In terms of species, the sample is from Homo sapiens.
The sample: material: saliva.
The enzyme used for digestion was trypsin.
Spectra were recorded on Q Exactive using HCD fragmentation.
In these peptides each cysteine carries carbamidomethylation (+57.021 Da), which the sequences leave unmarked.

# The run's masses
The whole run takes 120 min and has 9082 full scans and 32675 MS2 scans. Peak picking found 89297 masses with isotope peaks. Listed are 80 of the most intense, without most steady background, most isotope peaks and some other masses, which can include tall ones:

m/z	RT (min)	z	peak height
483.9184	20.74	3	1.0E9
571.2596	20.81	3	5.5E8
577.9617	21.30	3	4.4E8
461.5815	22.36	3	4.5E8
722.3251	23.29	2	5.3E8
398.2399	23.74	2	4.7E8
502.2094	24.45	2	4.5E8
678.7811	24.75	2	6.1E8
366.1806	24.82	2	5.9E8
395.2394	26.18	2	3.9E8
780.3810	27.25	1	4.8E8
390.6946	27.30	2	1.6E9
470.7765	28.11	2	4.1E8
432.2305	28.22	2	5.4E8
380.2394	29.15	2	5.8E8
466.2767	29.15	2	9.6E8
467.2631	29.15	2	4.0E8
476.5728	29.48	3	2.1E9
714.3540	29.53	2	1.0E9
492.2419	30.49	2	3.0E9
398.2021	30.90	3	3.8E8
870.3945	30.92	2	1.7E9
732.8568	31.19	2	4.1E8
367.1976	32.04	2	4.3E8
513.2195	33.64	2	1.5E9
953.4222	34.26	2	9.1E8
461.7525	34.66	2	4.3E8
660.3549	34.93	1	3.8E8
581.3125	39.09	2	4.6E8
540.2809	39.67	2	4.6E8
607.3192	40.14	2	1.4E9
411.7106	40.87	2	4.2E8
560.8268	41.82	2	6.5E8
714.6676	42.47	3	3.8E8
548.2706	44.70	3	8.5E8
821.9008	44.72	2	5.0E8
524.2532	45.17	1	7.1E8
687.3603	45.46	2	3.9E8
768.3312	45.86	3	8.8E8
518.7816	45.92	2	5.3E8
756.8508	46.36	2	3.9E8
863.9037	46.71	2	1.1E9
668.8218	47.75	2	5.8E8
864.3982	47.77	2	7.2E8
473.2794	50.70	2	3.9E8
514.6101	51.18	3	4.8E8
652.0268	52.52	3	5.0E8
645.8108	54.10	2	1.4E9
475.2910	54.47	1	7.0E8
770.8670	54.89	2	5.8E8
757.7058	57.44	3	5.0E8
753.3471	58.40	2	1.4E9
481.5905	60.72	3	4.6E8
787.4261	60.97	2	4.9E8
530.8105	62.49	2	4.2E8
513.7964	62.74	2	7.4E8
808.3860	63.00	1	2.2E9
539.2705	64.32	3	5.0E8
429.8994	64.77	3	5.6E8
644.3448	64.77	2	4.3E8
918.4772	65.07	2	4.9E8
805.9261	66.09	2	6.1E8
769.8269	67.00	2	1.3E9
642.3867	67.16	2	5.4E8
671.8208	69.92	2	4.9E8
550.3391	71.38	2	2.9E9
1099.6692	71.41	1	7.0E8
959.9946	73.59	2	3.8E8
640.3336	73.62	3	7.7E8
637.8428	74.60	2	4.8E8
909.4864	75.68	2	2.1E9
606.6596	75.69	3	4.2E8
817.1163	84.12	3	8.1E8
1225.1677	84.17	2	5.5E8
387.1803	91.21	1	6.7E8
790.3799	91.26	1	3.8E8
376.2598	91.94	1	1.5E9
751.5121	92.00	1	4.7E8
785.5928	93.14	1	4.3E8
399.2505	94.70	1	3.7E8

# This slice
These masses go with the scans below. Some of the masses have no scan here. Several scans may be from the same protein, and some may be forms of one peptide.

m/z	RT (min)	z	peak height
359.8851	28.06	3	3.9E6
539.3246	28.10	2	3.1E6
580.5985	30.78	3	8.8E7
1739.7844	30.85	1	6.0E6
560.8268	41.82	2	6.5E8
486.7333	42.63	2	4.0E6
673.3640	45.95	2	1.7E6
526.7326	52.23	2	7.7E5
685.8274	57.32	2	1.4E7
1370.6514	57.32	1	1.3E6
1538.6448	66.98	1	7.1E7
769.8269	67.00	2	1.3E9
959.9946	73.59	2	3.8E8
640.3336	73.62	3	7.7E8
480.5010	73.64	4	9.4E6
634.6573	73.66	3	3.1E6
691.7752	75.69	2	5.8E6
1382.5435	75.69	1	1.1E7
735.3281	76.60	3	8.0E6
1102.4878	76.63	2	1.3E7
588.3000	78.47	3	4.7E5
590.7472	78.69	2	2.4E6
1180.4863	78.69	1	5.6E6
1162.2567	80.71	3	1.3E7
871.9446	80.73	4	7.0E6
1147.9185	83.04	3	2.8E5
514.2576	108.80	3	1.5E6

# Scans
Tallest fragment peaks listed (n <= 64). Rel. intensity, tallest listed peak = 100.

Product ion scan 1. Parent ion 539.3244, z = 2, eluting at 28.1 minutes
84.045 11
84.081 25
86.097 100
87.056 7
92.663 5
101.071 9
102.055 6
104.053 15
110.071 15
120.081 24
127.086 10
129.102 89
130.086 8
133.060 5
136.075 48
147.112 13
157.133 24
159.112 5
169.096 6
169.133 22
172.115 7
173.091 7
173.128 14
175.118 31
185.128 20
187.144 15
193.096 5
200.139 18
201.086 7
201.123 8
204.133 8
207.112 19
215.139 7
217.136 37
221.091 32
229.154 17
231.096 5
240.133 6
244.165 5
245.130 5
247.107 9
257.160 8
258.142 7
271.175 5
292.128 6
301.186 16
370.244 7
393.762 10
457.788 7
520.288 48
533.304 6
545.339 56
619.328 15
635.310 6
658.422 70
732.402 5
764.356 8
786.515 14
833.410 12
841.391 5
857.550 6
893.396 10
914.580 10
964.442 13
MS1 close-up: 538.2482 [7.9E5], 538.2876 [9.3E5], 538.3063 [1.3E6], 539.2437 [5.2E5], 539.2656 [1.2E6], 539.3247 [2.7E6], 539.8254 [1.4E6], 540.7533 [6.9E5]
Peak assignments: 175.12 (y1 +R), 545.34 (y5), 658.42 (y6 +L), 786.52 (y7 +K), 393.76 (y7++), 857.55 (y8 +A), 914.58 (y9 +G), 457.79 (y9++), 221.09 (b2 +YG), 292.13 (b3 +A), 533.30 (b5 +KL), 271.18 (y2-NH3), 370.24 (y3-NH3), 193.10 (a2), 240.13 (internal GTV-H2O), 257.16 (internal GAK), 258.14 (internal GTV), 84.08 (imm K-NH3), 86.10 (imm L/I), 136.08 (imm Y)
Best match: YGAKLGTVIR [very strong]

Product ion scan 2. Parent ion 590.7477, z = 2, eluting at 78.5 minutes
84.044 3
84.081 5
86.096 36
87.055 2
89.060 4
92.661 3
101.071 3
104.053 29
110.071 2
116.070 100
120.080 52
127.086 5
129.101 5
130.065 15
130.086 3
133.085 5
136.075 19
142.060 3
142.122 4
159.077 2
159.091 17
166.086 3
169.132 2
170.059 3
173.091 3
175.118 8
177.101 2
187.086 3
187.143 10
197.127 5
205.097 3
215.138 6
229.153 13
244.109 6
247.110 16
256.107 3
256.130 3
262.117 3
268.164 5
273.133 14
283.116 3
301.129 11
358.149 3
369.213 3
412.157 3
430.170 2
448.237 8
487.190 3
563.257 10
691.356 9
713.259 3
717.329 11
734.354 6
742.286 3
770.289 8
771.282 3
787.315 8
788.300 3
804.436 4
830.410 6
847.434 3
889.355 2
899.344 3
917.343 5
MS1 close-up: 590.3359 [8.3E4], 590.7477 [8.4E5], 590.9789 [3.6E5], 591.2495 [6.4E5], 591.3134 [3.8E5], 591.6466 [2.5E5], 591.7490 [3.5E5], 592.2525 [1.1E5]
Peak assignments: 116.07 (y1 +P), 247.11 (y2 +M), 301.13 (b2 +NW), 358.15 (b3 +G), 487.19 (b4 +E), 787.32 (b7 +GWG), 283.12 (b2-H2O), 713.26 (b6-NH3), 770.29 (b7-NH3), 87.06 (a1), 273.13 (a2), 177.10 (internal GF-CO), 205.10 (internal GF), 244.11 (internal WG), 430.17 (internal WGEG), 84.04 (imm E-H2O), 104.05 (imm M), 120.08 (imm F), 159.09 (imm W)
Best match: NWGEGWGFMP [very strong]

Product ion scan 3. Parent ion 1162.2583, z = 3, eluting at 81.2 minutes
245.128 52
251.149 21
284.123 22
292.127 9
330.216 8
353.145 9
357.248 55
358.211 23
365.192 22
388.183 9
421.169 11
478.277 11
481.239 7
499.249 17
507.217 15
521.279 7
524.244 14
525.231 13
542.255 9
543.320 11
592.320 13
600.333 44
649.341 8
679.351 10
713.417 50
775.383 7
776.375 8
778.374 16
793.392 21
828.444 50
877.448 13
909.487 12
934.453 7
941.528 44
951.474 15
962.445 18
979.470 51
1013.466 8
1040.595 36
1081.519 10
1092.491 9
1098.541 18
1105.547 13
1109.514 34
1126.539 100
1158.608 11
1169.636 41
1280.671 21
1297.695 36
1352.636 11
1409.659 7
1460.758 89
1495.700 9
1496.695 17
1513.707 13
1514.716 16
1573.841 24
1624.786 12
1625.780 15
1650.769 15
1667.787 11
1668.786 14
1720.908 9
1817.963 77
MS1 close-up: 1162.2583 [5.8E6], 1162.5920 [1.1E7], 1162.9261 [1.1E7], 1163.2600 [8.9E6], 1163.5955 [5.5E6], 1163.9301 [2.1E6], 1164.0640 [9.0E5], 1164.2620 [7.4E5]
Peak assignments: no ion series assigned
Best match: not identified

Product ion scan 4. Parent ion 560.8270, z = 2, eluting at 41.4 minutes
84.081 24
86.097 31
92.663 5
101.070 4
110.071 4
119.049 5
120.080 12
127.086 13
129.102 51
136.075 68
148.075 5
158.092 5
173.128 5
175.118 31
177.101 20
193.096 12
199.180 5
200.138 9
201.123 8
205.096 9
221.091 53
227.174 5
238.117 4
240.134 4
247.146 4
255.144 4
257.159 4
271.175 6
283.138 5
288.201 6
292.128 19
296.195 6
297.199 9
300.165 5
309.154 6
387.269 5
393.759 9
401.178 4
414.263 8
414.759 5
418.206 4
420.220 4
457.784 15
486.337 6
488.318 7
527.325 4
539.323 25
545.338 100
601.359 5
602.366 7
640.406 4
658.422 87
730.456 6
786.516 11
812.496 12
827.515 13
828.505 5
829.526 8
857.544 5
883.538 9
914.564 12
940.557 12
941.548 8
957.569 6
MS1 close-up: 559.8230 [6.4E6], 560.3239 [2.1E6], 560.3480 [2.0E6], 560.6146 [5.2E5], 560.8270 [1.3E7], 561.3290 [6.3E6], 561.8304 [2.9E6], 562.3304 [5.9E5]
Peak assignments: no ion series assigned
Best match: no reliable match

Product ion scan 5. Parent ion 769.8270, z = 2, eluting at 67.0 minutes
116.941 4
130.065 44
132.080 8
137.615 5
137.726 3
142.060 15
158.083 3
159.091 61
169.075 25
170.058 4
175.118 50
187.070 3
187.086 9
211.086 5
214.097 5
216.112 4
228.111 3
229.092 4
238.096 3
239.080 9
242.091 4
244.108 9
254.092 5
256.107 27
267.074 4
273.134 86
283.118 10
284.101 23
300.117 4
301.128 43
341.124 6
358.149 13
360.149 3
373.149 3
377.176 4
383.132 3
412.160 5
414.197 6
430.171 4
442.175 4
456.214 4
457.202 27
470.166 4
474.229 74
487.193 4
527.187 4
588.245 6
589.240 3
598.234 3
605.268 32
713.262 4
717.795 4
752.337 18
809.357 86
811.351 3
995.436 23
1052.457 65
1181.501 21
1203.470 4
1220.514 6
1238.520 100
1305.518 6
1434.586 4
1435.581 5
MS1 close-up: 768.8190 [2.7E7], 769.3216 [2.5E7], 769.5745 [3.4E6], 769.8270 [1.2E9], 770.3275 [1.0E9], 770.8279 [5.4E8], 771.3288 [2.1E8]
Compared with scan 2, the neutral mass is about 358.16 Da heavier. Shared peaks include that scan's b2, b3 and b4. Moved by the same mass: that scan's y1 to 474.23 (y4 here), y2 to 605.27 (y5 here).
Peak assignments: 175.12 (y1 +R), 377.18 (y3 +SD), 474.23 (y4 +P), 605.27 (y5 +M), 752.34 (y6 +F), 809.36 (y7 +G), 995.44 (y8 +W), 1052.46 (y9 +G), 1181.50 (y10 +E), 1238.52 (y11 +G), 301.13 (b2 +NW), 358.15 (b3 +G), 487.19 (b4 +E), 360.15 (y3-NH3), 456.21 (y4-H2O), 457.20 (y4-NH3), 588.25 (y5-NH3), 1220.51 (y11-H2O), 283.12 (b2-H2O), 284.10 (b2-NH3), 341.12 (b3-NH3), 470.17 (b4-NH3), 527.19 (b5-NH3), 713.26 (b6-NH3), 273.13 (a2), 187.07 (internal GE), 216.11 (internal WG-CO), 244.11 (internal WG), 300.12 (internal PSD), 373.15 (internal WGE), 430.17 (internal WGEG), 159.09 (imm W)
Best match: NWGEGWGFMPSDR [very strong]

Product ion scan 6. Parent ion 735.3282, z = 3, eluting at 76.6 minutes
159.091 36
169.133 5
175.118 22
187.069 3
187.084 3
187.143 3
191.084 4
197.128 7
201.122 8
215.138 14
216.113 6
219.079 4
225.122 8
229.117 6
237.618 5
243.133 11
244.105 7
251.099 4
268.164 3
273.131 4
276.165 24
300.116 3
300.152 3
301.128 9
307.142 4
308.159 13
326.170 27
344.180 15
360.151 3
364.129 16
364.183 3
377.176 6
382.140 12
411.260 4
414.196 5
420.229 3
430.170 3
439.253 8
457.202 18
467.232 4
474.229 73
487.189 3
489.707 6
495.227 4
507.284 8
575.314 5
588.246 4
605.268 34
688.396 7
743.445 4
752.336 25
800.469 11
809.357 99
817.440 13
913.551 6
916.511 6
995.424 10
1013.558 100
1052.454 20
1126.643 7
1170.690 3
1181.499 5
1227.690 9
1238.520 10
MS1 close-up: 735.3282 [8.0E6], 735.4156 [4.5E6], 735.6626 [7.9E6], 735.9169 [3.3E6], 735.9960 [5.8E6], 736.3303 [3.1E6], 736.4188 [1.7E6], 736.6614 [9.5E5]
Against scan 5, the neutral mass is about 665.32 Da heavier. Recurring here: scan 5's y3, y4, y5, y6, y7, y9, y10 and y11.
Peak assignments: 175.12 (y1 +R), 377.18 (y3 +SD), 474.23 (y4 +P), 237.62 (y4++), 605.27 (y5 +M), 752.34 (y6 +F), 809.36 (y7 +G), 1052.45 (y9 +GW), 1181.50 (y10 +E), 1238.52 (y11 +G), 219.08 (b2 +MS), 382.14 (b3 +Y), 495.23 (b4 +L), 360.15 (y3-NH3), 457.20 (y4-NH3), 588.25 (y5-NH3), 489.71 (y8-NH3++), 364.13 (b3-H2O), 191.08 (a2), 467.23 (a4), 187.07 (internal GE), 216.11 (internal WG-CO), 244.11 (internal WG), 251.10 (internal SY), 273.13 (internal NW-CO), 300.12 (internal PSD), 301.13 (internal NW), 364.18 (internal SYL), 430.17 (internal WGEG), 487.19 (internal NWGE), 159.09 (imm W)
Best match: MSYLK[Carbamyl]NWGEGWGFMPSDR [strong]

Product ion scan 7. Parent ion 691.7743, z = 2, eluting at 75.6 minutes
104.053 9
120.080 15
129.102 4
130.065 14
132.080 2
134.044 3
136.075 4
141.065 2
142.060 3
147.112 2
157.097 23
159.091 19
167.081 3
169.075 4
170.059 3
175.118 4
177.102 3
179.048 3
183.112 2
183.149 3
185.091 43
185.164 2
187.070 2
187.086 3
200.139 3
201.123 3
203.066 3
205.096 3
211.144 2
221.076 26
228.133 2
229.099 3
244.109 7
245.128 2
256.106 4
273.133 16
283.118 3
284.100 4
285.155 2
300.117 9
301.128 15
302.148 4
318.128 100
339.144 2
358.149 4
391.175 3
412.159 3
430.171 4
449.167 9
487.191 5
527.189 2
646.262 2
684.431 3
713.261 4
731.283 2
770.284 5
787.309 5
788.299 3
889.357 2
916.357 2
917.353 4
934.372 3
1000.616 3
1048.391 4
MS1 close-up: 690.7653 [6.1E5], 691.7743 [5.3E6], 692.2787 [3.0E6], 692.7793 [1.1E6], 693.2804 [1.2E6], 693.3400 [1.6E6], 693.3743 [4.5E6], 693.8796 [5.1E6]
Compared with scan 5, the neutral mass is about 156.11 Da lighter. Recurring here: scan 5's b2, b3 and b4. Moved by the same mass: scan 5's y3 to 221.08 (y2 here), y4 to 318.13 (y3 here), y5 to 449.17 (y4 here).
Peak assignments: 134.04 (y1 +D), 221.08 (y2 +S), 318.13 (y3 +P), 449.17 (y4 +M), 301.13 (b2 +NW), 358.15 (b3 +G), 487.19 (b4 +E), 787.31 (b7 +GWG), 934.37 (b8 +F), 203.07 (y2-H2O), 300.12 (y3-H2O), 283.12 (b2-H2O), 284.10 (b2-NH3), 527.19 (b5-NH3), 713.26 (b6-NH3), 770.28 (b7-NH3), 917.35 (b8-NH3), 1048.39 (b9-NH3), 273.13 (a2), 157.10 (internal PS-CO), 167.08 (internal PS-H2O), 177.10 (internal GF-CO), 185.09 (internal PS), 187.07 (internal GE), 205.10 (internal GF), 229.10 (internal MP), 244.11 (internal WG), 391.18 (internal WGF), 430.17 (internal WGEG), 104.05 (imm M), 120.08 (imm F), 159.09 (imm W)
Best match: NWGEGWGFMPSD [very strong]

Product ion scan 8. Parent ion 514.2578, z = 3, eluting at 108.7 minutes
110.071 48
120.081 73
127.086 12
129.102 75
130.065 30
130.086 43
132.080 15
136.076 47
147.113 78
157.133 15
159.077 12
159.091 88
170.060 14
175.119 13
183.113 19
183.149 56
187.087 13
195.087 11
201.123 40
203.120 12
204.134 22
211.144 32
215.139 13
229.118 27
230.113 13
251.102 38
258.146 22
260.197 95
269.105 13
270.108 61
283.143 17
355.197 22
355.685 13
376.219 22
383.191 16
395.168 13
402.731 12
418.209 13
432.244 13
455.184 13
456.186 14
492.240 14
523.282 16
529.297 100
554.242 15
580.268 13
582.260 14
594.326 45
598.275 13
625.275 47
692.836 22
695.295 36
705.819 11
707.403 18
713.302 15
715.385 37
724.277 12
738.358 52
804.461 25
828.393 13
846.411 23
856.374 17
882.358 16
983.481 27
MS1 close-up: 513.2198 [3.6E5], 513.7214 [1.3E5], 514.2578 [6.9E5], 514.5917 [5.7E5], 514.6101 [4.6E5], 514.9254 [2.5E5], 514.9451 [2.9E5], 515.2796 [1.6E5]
Peak assignments: 147.11 (y1 +K), 260.20 (y2 +I), 432.24 (y4 +GD), 529.30 (y5 +P), 715.39 (y6 +W), 846.41 (y7 +M), 983.48 (y8 +H), 492.24 (y8++), 229.12 (b2 +LD), 129.10 (y1-H2O), 130.09 (y1-NH3), 705.82 (y12-NH3++), 201.12 (a2), 270.11 (internal PGD), 383.19 (internal PGDI), 455.18 (internal HMW), 456.19 (internal WPGD), 110.07 (imm H), 159.09 (imm W)
Best match: LDASK[Carbamyl]HMWPGDIK [weak]; else IDASK[Carbamyl]HMWPGDIK [weak]
Leucine and isoleucine cannot be told apart here.

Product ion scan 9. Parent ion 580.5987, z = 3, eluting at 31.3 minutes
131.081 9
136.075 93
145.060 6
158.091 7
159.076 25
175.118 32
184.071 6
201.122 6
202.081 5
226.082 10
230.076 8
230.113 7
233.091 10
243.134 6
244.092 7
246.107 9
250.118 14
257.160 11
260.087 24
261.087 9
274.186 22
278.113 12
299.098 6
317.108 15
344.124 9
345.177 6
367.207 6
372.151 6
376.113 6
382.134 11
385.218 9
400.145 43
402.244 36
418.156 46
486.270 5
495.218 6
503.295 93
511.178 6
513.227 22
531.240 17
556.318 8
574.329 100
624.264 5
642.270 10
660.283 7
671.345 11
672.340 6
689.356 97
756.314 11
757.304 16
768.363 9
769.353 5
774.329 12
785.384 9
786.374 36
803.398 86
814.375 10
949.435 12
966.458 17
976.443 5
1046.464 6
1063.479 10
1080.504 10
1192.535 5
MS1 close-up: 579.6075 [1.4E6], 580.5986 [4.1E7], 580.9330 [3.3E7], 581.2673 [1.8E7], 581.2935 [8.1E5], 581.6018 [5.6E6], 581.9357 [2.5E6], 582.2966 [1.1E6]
Peak assignments: 175.12 (y1 +R), 274.19 (y2 +V), 402.24 (y3 +Q), 503.30 (y4 +T), 574.33 (y5 +A), 689.36 (y6 +D), 803.40 (y7 +N), 966.46 (y8 +Y), 1080.50 (y9 +N), 159.08 (b2 +TG), 246.11 (b3 +S), 418.16 (b5 +GD), 531.24 (b6 +I), 660.28 (b7 +E), 774.33 (b8 +N), 158.09 (y1-NH3), 257.16 (y2-NH3), 385.22 (y3-NH3), 486.27 (y4-NH3), 556.32 (y5-H2O), 671.35 (y6-H2O), 785.38 (y7-H2O), 786.37 (y7-NH3), 949.44 (y8-NH3), 1063.48 (y9-NH3), 400.15 (b5-H2O), 513.23 (b6-H2O), 642.27 (b7-H2O), 756.31 (b8-H2O), 757.30 (b8-NH3), 131.08 (a2), 145.06 (internal GS), 184.07 (internal GSG-H2O), 202.08 (internal GSG), 226.08 (internal EN-H2O), 230.08 (internal ND), 230.11 (internal TQ), 243.13 (internal IE), 244.09 (internal EN), 250.12 (internal NY-CO), 260.09 (internal SGD), 278.11 (internal NY), 317.11 (internal GSGD), 136.08 (imm Y)
Best match: TGSGDIENYNDATQVR [very strong]

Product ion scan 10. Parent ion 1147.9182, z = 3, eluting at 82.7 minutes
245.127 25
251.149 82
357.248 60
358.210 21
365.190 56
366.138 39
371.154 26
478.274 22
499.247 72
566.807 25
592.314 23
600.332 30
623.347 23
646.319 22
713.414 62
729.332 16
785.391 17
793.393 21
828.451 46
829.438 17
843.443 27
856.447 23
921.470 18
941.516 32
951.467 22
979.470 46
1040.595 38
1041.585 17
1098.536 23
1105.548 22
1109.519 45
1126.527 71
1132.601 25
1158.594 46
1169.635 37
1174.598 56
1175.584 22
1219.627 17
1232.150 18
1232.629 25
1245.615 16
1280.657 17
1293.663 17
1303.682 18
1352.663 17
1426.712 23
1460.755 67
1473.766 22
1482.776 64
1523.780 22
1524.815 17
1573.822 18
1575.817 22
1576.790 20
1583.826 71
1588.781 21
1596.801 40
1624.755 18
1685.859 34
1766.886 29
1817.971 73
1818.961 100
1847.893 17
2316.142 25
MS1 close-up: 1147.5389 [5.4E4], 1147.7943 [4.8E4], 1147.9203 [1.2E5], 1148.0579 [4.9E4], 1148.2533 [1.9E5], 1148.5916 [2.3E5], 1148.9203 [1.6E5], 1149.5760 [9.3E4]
Peak assignments: 357.25 (y3 +PIK), 600.33 (y6 +GGE), 713.41 (y7 +L), 828.45 (y8 +D), 941.52 (y9 +I), 1040.60 (y10 +V), 1169.64 (y11 +E), 1460.76 (y13 +YQ), 1573.82 (y14 +I), 1817.97 (y16 +PF), 1158.59 (y21++), 1232.15 (y22++ +F), 251.15 (b2 +LH), 365.19 (b3 +N), 478.27 (b4 +L), 592.31 (b5 +N), 793.39 (b7 +SN), 979.47 (b8 +W), 1126.53 (b9 +F), 1624.76 (b14), 1280.66 (y12-NH3), 1109.52 (b9-NH3), 1098.54 (a9), 245.13 (internal FP), 358.21 (internal PFI), 371.15 (internal PEGS), 499.25 (internal PEGSK), 1818.96 (y16 isotope)
Best match: LHNLNSNWFPEGSKPFIYQEVIDLGGEPIK [very strong]

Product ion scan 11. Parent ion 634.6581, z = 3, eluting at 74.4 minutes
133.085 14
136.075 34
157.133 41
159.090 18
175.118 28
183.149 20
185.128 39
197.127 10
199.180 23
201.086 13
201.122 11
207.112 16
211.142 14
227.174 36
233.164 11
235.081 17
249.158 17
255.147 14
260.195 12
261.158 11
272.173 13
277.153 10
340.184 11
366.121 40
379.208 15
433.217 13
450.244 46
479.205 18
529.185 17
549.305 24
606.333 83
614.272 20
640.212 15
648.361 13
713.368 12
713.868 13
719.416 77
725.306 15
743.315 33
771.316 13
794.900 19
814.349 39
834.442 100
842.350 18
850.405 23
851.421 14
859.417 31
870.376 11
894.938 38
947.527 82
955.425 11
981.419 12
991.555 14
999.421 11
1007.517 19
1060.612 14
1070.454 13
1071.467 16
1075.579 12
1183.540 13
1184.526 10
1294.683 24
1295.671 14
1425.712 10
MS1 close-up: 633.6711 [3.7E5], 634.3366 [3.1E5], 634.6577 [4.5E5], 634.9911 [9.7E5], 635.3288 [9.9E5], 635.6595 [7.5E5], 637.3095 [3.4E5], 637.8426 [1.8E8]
Peak assignments: 175.12 (y1 +R), 379.21 (y3 +GF), 450.24 (y4 +A), 549.31 (y5 +V), 606.33 (y6 +G), 719.42 (y7 +I), 834.44 (y8 +D), 947.53 (y9 +I), 1060.61 (y10 +L), 1294.68 (y12 +N[Ammonia-loss]H), 1425.71 (y13 +M), 713.37 (y13++), 794.90 (y14++ +Y), 859.42 (y15++ +E), 894.94 (y16++ +A), 185.13 (b2 +IA), 842.35 (b7), 955.43 (b8 +L), 1183.54 (b10 +ID), 433.22 (y4-NH3), 850.41 (y15-H2O++), 157.13 (a2), 814.35 (a7), 199.18 (internal LI-CO), 201.09 (internal AE), 227.17 (internal LI), 235.08 (internal N[Ammonia-loss]H), 366.12 (internal MN[Ammonia-loss]H), 479.21 (internal MN[Ammonia-loss]HL), 529.19 (internal YMN[Ammonia-loss]H), 136.08 (imm Y), 713.87 (y13++ isotope)
Best match: IAEYMN[Ammonia-loss]HLIDIGVAGFR [moderate]

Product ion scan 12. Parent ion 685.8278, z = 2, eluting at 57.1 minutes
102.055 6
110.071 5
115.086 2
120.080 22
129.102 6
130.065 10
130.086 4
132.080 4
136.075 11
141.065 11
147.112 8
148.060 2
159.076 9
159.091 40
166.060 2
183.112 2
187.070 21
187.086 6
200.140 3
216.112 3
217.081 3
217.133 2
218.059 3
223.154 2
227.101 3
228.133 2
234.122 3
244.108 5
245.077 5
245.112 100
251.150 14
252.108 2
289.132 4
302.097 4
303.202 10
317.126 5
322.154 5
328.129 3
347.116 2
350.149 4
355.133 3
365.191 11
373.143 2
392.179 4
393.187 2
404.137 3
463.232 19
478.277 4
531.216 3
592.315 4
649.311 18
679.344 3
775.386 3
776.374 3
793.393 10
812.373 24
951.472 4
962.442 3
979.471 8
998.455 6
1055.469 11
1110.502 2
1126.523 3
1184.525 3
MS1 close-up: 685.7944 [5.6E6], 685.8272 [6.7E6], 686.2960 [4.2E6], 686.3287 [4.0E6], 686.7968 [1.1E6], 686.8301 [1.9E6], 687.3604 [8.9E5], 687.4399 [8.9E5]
Against scan 10, this peptide measures about 2071.09 Da lighter. Recurring here: that scan's b2, b3, b4, b5, b7, b8 and b9.
Peak assignments: 148.06 (y1 +E), 245.11 (y2 +P), 392.18 (y3 +F), 251.15 (b2 +LH), 365.19 (b3 +N), 478.28 (b4 +L), 592.32 (b5 +N), 679.34 (b6 +S), 793.39 (b7 +N), 979.47 (b8 +W), 1126.52 (b9 +F), 227.10 (y2-H2O), 775.39 (b7-H2O), 776.37 (b7-NH3), 962.44 (b8-NH3), 223.15 (a2), 951.47 (a8), 200.14 (internal NL-CO), 228.13 (internal NL), 252.11 (internal HN), 102.06 (imm E), 110.07 (imm H), 120.08 (imm F), 159.09 (imm W)
Best match: LHNLNSNWFPE [very strong]

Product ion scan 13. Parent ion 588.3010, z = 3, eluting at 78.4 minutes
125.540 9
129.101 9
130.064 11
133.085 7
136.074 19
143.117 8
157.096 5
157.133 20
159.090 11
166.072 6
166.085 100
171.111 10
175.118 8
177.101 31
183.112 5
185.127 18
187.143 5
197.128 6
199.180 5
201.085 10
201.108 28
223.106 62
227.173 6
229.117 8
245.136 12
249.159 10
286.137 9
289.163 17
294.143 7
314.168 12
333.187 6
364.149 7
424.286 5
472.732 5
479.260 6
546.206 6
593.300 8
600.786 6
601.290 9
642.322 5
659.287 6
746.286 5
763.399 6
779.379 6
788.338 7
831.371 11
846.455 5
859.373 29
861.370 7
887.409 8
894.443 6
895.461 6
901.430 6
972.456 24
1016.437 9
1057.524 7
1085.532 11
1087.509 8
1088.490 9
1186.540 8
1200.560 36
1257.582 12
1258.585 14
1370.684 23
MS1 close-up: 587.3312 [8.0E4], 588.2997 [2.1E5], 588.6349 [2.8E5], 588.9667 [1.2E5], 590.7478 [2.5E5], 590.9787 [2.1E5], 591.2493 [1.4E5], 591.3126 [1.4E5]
Peak assignments: 166.09 (y1 +F), 223.11 (y2 +G), 294.14 (y3 +A), 185.13 (b2 +IA), 314.17 (b3 +E), 859.37 (b7), 972.46 (b8 +L), 1085.53 (b9 +I), 1200.56 (b10 +D), 600.79 (b10++), 1370.68 (b12 +IG), 157.13 (a2), 831.37 (a7), 129.10 (internal GV-CO), 143.12 (internal IG-CO), 157.10 (internal GV), 171.11 (internal IG), 199.18 (internal LI-CO), 201.09 (internal AE), 227.17 (internal LI), 229.12 (internal ID), 286.14 (internal DIG), 364.15 (internal AEY), 479.26 (internal HLID), 546.21 (internal YMNH), 136.07 (imm Y)
Best match: IAEYMNHLIDIGVAGF [very strong]

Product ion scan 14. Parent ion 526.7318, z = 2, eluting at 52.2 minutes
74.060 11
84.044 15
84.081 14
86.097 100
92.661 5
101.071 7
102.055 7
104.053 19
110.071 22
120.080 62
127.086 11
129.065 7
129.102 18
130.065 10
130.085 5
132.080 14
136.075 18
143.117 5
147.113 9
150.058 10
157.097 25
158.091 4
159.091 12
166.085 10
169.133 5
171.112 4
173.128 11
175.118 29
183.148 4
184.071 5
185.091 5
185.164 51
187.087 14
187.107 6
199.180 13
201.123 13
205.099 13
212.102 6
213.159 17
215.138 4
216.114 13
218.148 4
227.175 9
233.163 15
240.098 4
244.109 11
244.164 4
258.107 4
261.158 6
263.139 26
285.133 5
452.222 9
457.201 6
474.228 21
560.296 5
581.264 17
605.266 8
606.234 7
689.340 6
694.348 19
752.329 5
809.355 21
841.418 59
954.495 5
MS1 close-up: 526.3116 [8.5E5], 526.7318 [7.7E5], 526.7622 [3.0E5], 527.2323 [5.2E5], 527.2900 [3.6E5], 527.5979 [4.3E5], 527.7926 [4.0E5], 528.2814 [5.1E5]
Compared with scan 5, the neutral mass is about 486.19 Da lighter. Shared peaks include scan 5's y1, y4, y5, y6 and y7.
Peak assignments: 175.12 (y1 +R), 474.23 (y4 +PSD), 605.27 (y5 +M), 752.33 (y6 +F), 809.36 (y7 +G), 244.11 (b2 +GW), 158.09 (y1-NH3), 457.20 (y4-NH3), 216.11 (a2), 104.05 (imm M), 120.08 (imm F), 159.09 (imm W)
Best match: GWGFMPSDR [strong]

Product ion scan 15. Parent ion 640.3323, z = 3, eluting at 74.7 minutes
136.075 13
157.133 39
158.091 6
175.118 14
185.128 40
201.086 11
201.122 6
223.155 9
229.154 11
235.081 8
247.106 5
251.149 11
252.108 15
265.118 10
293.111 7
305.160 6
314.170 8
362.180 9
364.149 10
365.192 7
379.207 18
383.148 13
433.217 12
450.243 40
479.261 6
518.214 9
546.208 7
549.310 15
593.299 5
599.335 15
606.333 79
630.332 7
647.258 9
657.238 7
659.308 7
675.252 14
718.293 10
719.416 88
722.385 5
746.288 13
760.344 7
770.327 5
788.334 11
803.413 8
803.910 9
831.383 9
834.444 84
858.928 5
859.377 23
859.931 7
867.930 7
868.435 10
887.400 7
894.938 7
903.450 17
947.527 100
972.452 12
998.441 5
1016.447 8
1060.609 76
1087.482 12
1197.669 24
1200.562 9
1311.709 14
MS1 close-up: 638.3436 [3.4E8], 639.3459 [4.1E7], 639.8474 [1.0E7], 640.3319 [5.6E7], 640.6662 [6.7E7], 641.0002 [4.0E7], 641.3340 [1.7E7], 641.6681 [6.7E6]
Relative to scan 13, this peptide measures about 156.09 Da heavier. Shared peaks include scan 13's b2, b3, b7, b8 and b10. Moved by the same mass: that scan's y2 to 379.21 (y3 here), y3 to 450.24 (y4 here).
Peak assignments: 175.12 (y1 +R), 379.21 (y3 +GF), 450.24 (y4 +A), 549.31 (y5 +V), 606.33 (y6 +G), 719.42 (y7 +I), 834.44 (y8 +D), 947.53 (y9 +I), 1060.61 (y10 +L), 1197.67 (y11 +H), 599.34 (y11++), 1311.71 (y12 +N), 803.41 (y14++ +YM), 867.93 (y15++ +E), 903.45 (y16++ +A), 185.13 (b2 +IA), 314.17 (b3 +E), 859.38 (b7), 972.45 (b8 +L), 1200.56 (b10 +ID), 158.09 (y1-NH3), 305.16 (y2-NH3), 362.18 (y3-NH3), 433.22 (y4-NH3), 858.93 (y15-H2O++), 894.94 (y16-NH3++), 157.13 (a2), 831.38 (a7), 201.09 (internal AE), 223.16 (internal HL-CO), 251.15 (internal HL), 252.11 (internal NH), 265.12 (internal EY-CO), 293.11 (internal EY), 364.15 (internal AEY), 365.19 (internal NHL), 383.15 (internal MNH), 479.26 (internal HLID), 546.21 (internal YMNH), 136.08 (imm Y), 803.91 (y14++ isotope), 868.44 (y15++ isotope)
Best match: IAEYMNHLIDIGVAGFR [very strong]

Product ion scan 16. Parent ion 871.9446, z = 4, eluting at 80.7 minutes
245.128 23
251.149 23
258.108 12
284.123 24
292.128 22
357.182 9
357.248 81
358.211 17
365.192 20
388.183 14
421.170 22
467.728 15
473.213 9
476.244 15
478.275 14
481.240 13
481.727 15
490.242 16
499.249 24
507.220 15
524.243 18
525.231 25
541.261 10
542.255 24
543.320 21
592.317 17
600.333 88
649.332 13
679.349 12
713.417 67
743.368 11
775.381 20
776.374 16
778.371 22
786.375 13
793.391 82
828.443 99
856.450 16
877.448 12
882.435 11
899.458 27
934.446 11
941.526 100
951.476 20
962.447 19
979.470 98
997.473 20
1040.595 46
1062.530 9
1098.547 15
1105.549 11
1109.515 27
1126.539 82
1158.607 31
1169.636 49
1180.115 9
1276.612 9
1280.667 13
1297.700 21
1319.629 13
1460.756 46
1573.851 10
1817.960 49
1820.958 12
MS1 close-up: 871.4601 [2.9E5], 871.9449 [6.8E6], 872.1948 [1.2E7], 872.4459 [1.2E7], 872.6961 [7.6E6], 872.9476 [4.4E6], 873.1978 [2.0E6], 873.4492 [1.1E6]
Peak assignments: no ion series assigned
Best match: unassigned

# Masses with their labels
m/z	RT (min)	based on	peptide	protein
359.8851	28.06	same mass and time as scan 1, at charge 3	YGAKLGTVIR	AMY1A (or a close relative)
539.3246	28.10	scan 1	YGAKLGTVIR	AMY1A (or a close relative)
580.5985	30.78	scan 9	TGSGDIENYNDATQVR	AMY1A (or a close relative)
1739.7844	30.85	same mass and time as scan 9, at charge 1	TGSGDIENYNDATQVR	AMY1A (or a close relative)
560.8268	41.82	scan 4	no label	-
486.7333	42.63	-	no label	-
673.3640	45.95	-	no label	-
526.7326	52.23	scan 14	GWGFMPSDR	AMY1A (or a close relative)
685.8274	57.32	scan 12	LHNLNSNWFPE	AMY1A
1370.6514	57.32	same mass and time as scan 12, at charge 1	LHNLNSNWFPE	AMY1A
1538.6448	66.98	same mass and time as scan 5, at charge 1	NWGEGWGFMPSDR	AMY1A (or a close relative)
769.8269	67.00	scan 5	NWGEGWGFMPSDR	AMY1A (or a close relative)
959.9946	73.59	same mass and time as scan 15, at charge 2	IAEYMNHLIDIGVAGFR	AMY1A (or a close relative)
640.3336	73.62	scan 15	IAEYMNHLIDIGVAGFR	AMY1A (or a close relative)
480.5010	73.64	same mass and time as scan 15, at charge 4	IAEYMNHLIDIGVAGFR	AMY1A (or a close relative)
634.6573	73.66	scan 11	IAEYMN[Ammonia-loss]HLIDIGVAGFR (uncertain)	AMY1A (or a close relative), if the peptide is right
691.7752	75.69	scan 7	NWGEGWGFMPSD	AMY1A (or a close relative)
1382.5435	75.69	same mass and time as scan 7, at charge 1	NWGEGWGFMPSD	AMY1A (or a close relative)
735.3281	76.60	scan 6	MSYLK[Carbamyl]NWGEGWGFMPSDR	AMY1A (or a close relative)
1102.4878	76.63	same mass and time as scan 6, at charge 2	MSYLK[Carbamyl]NWGEGWGFMPSDR	AMY1A (or a close relative)
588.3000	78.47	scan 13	IAEYMNHLIDIGVAGF	AMY1A (or a close relative)
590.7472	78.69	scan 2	NWGEGWGFMP	AMY1A (or a close relative)
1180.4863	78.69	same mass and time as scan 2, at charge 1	NWGEGWGFMP	AMY1A (or a close relative)
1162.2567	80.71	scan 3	no label	-
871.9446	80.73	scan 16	no label	-
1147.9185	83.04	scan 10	LHNLNSNWFPEGSKPFIYQEVIDLGGEPIK	AMY1A
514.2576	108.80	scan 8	LDASK[Carbamyl]HMWPGDIK (I or L uncertain)	AMY1A (or a close relative)

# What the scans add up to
- Scans 1, 2, 5, 6, 7, 8, 9, 10, 12, 13, 14 and 15: 12 peptides of Alpha-amylase 1A (AMY1A, P0DUB6). These scans cover residues 158-173, 194-223, 229-258, 273-282 and 289-306 of its 511 residues. 10 of the peptides could also come from a close relative. Scan 11 may belong here too.